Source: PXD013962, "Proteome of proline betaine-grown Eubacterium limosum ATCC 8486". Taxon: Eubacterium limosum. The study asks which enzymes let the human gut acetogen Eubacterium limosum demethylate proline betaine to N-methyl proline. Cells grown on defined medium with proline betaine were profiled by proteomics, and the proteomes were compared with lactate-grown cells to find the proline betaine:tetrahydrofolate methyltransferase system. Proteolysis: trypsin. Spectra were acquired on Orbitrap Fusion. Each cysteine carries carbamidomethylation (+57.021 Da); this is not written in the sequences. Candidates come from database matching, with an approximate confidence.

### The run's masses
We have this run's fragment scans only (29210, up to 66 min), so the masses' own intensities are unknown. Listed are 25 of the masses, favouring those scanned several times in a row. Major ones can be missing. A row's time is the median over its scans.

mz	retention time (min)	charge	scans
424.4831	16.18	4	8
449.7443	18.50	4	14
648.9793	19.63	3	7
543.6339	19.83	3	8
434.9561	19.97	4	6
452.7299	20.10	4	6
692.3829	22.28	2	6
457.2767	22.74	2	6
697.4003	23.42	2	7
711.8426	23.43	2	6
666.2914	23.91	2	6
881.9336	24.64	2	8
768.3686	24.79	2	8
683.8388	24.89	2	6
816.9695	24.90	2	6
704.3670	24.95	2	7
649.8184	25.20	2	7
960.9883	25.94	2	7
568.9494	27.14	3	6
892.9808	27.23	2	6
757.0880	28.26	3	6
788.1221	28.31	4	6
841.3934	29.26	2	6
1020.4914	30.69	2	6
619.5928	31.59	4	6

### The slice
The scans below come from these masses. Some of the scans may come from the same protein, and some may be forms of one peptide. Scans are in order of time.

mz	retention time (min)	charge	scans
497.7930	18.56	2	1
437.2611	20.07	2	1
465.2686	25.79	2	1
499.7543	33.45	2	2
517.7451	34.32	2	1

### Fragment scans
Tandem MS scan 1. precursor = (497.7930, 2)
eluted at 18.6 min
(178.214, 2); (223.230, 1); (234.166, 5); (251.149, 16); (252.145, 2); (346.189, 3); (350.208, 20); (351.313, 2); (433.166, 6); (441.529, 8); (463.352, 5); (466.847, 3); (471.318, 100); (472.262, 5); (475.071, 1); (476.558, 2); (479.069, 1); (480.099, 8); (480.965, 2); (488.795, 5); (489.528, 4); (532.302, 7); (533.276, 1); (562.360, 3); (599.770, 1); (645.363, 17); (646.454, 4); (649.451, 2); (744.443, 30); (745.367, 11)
What each peak is:
251.149	b2
346.189	y3
350.208	b3
488.795	parent-H2O²⁺
532.302	y5
562.360	b5
645.363	y6
744.443	y7
Candidate: LHVIVSGNR
Probability: 99%
Source protein: Corrinoid activation enzyme RamQ (ramQ, P0DX10)

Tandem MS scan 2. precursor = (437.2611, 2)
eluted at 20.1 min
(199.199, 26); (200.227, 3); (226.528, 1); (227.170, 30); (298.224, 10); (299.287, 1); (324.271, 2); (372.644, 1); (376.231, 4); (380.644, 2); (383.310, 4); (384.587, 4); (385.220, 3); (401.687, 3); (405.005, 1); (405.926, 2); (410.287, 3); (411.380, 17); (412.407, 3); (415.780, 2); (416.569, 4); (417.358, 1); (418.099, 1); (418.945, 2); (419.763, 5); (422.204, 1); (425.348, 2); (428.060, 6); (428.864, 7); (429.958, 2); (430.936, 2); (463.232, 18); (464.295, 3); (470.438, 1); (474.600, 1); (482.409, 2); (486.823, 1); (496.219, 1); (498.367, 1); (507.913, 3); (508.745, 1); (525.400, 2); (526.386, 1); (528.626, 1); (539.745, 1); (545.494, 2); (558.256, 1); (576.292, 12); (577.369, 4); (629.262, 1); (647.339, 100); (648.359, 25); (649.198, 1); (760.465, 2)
What each peak is:
227.170	b2
298.224	b3
463.232	y4
576.292	y5
647.339	y6
Candidate: IIAISNSR
Probability: 90%
Source protein: Glutamate dehydrogenase (B2M23_12815, A0AAC9QVE4)

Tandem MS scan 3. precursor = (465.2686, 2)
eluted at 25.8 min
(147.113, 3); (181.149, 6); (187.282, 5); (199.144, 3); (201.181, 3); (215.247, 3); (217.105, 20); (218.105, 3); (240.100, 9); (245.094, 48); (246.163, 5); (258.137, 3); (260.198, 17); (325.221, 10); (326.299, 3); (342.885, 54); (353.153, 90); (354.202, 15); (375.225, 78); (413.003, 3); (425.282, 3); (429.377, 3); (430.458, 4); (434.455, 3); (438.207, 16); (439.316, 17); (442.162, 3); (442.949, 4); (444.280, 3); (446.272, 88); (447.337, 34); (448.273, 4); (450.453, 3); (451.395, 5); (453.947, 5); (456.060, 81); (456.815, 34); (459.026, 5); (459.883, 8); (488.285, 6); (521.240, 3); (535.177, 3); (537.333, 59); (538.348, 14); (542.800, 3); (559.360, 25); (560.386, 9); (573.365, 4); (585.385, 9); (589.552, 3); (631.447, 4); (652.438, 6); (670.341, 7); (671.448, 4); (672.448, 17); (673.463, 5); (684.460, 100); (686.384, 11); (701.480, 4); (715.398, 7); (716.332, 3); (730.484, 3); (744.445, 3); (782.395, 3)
What each peak is:
147.113	y1
240.100	b2-H2O
260.198	y2
375.225	y3
446.272	y4
559.360	y5
670.341	b6
672.448	y6
673.463	y6+i
Candidate: EQLLADLK
Probability: 99%
Source protein: Aspartyl-tRNA amidotransferase (B2M23_12265, A0A0U3EDA4)

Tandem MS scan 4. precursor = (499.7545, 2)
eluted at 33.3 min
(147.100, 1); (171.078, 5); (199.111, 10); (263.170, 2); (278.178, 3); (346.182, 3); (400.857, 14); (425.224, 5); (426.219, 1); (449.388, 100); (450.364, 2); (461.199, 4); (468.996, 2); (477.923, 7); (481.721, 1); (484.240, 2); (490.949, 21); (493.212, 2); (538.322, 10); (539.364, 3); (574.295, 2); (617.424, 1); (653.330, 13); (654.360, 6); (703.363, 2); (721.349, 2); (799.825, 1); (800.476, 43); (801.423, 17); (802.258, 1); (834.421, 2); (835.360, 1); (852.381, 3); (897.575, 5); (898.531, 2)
What each peak is:
199.111	b2
346.182	b3
425.224	y3
461.199	b4
538.322	y4
574.295	b5
653.330	y5
703.363	b6-H2O
721.349	b6
834.421	b7-H2O
852.381	b7
Candidate: TPFDIFMK
Probability: 99%
Source protein: ATP-dependent protease ATP-binding subunit HslU (B2M23_19130, A0AAC9QXB7)

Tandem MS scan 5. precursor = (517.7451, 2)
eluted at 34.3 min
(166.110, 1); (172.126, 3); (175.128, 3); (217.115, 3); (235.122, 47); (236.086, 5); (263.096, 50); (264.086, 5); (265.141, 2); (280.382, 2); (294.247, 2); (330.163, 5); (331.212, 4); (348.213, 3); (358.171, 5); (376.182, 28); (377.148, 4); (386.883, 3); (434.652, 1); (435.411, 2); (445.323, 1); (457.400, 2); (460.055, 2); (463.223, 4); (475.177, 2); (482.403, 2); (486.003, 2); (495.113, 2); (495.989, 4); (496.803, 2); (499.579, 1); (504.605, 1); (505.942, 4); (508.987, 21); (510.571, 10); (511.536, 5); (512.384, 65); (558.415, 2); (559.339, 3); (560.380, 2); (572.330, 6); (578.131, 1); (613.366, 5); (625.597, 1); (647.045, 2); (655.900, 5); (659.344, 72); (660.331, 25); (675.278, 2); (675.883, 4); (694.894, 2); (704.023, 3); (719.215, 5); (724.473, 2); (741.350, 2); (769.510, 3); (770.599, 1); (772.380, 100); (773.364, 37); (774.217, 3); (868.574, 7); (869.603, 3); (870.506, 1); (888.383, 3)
What each peak is:
263.096	b2
330.163	y5²⁺
358.171	b3-H2O
376.182	b3
463.223	b4
772.380	y6
888.383	b7
Candidate: DFISDYFK
Probability: 98%
Source protein: Sorbitol dehydrogenase (B2M23_05465, A0AAC9W2J0)

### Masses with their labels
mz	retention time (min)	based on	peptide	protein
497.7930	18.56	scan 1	LHVIVSGNR	ramQ
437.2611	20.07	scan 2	IIAISNSR	Glutamate dehydrogenase (A0AAC9QVE4)
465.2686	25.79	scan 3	EQLLADLK	Aspartyl-tRNA amidotransferase (A0A0U3EDA4)
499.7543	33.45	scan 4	TPFDIFMK	ATP-dependent protease ATP-binding subunit HslU (A0AAC9QXB7)
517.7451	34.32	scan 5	DFISDYFK	Sorbitol dehydrogenase (A0AAC9W2J0)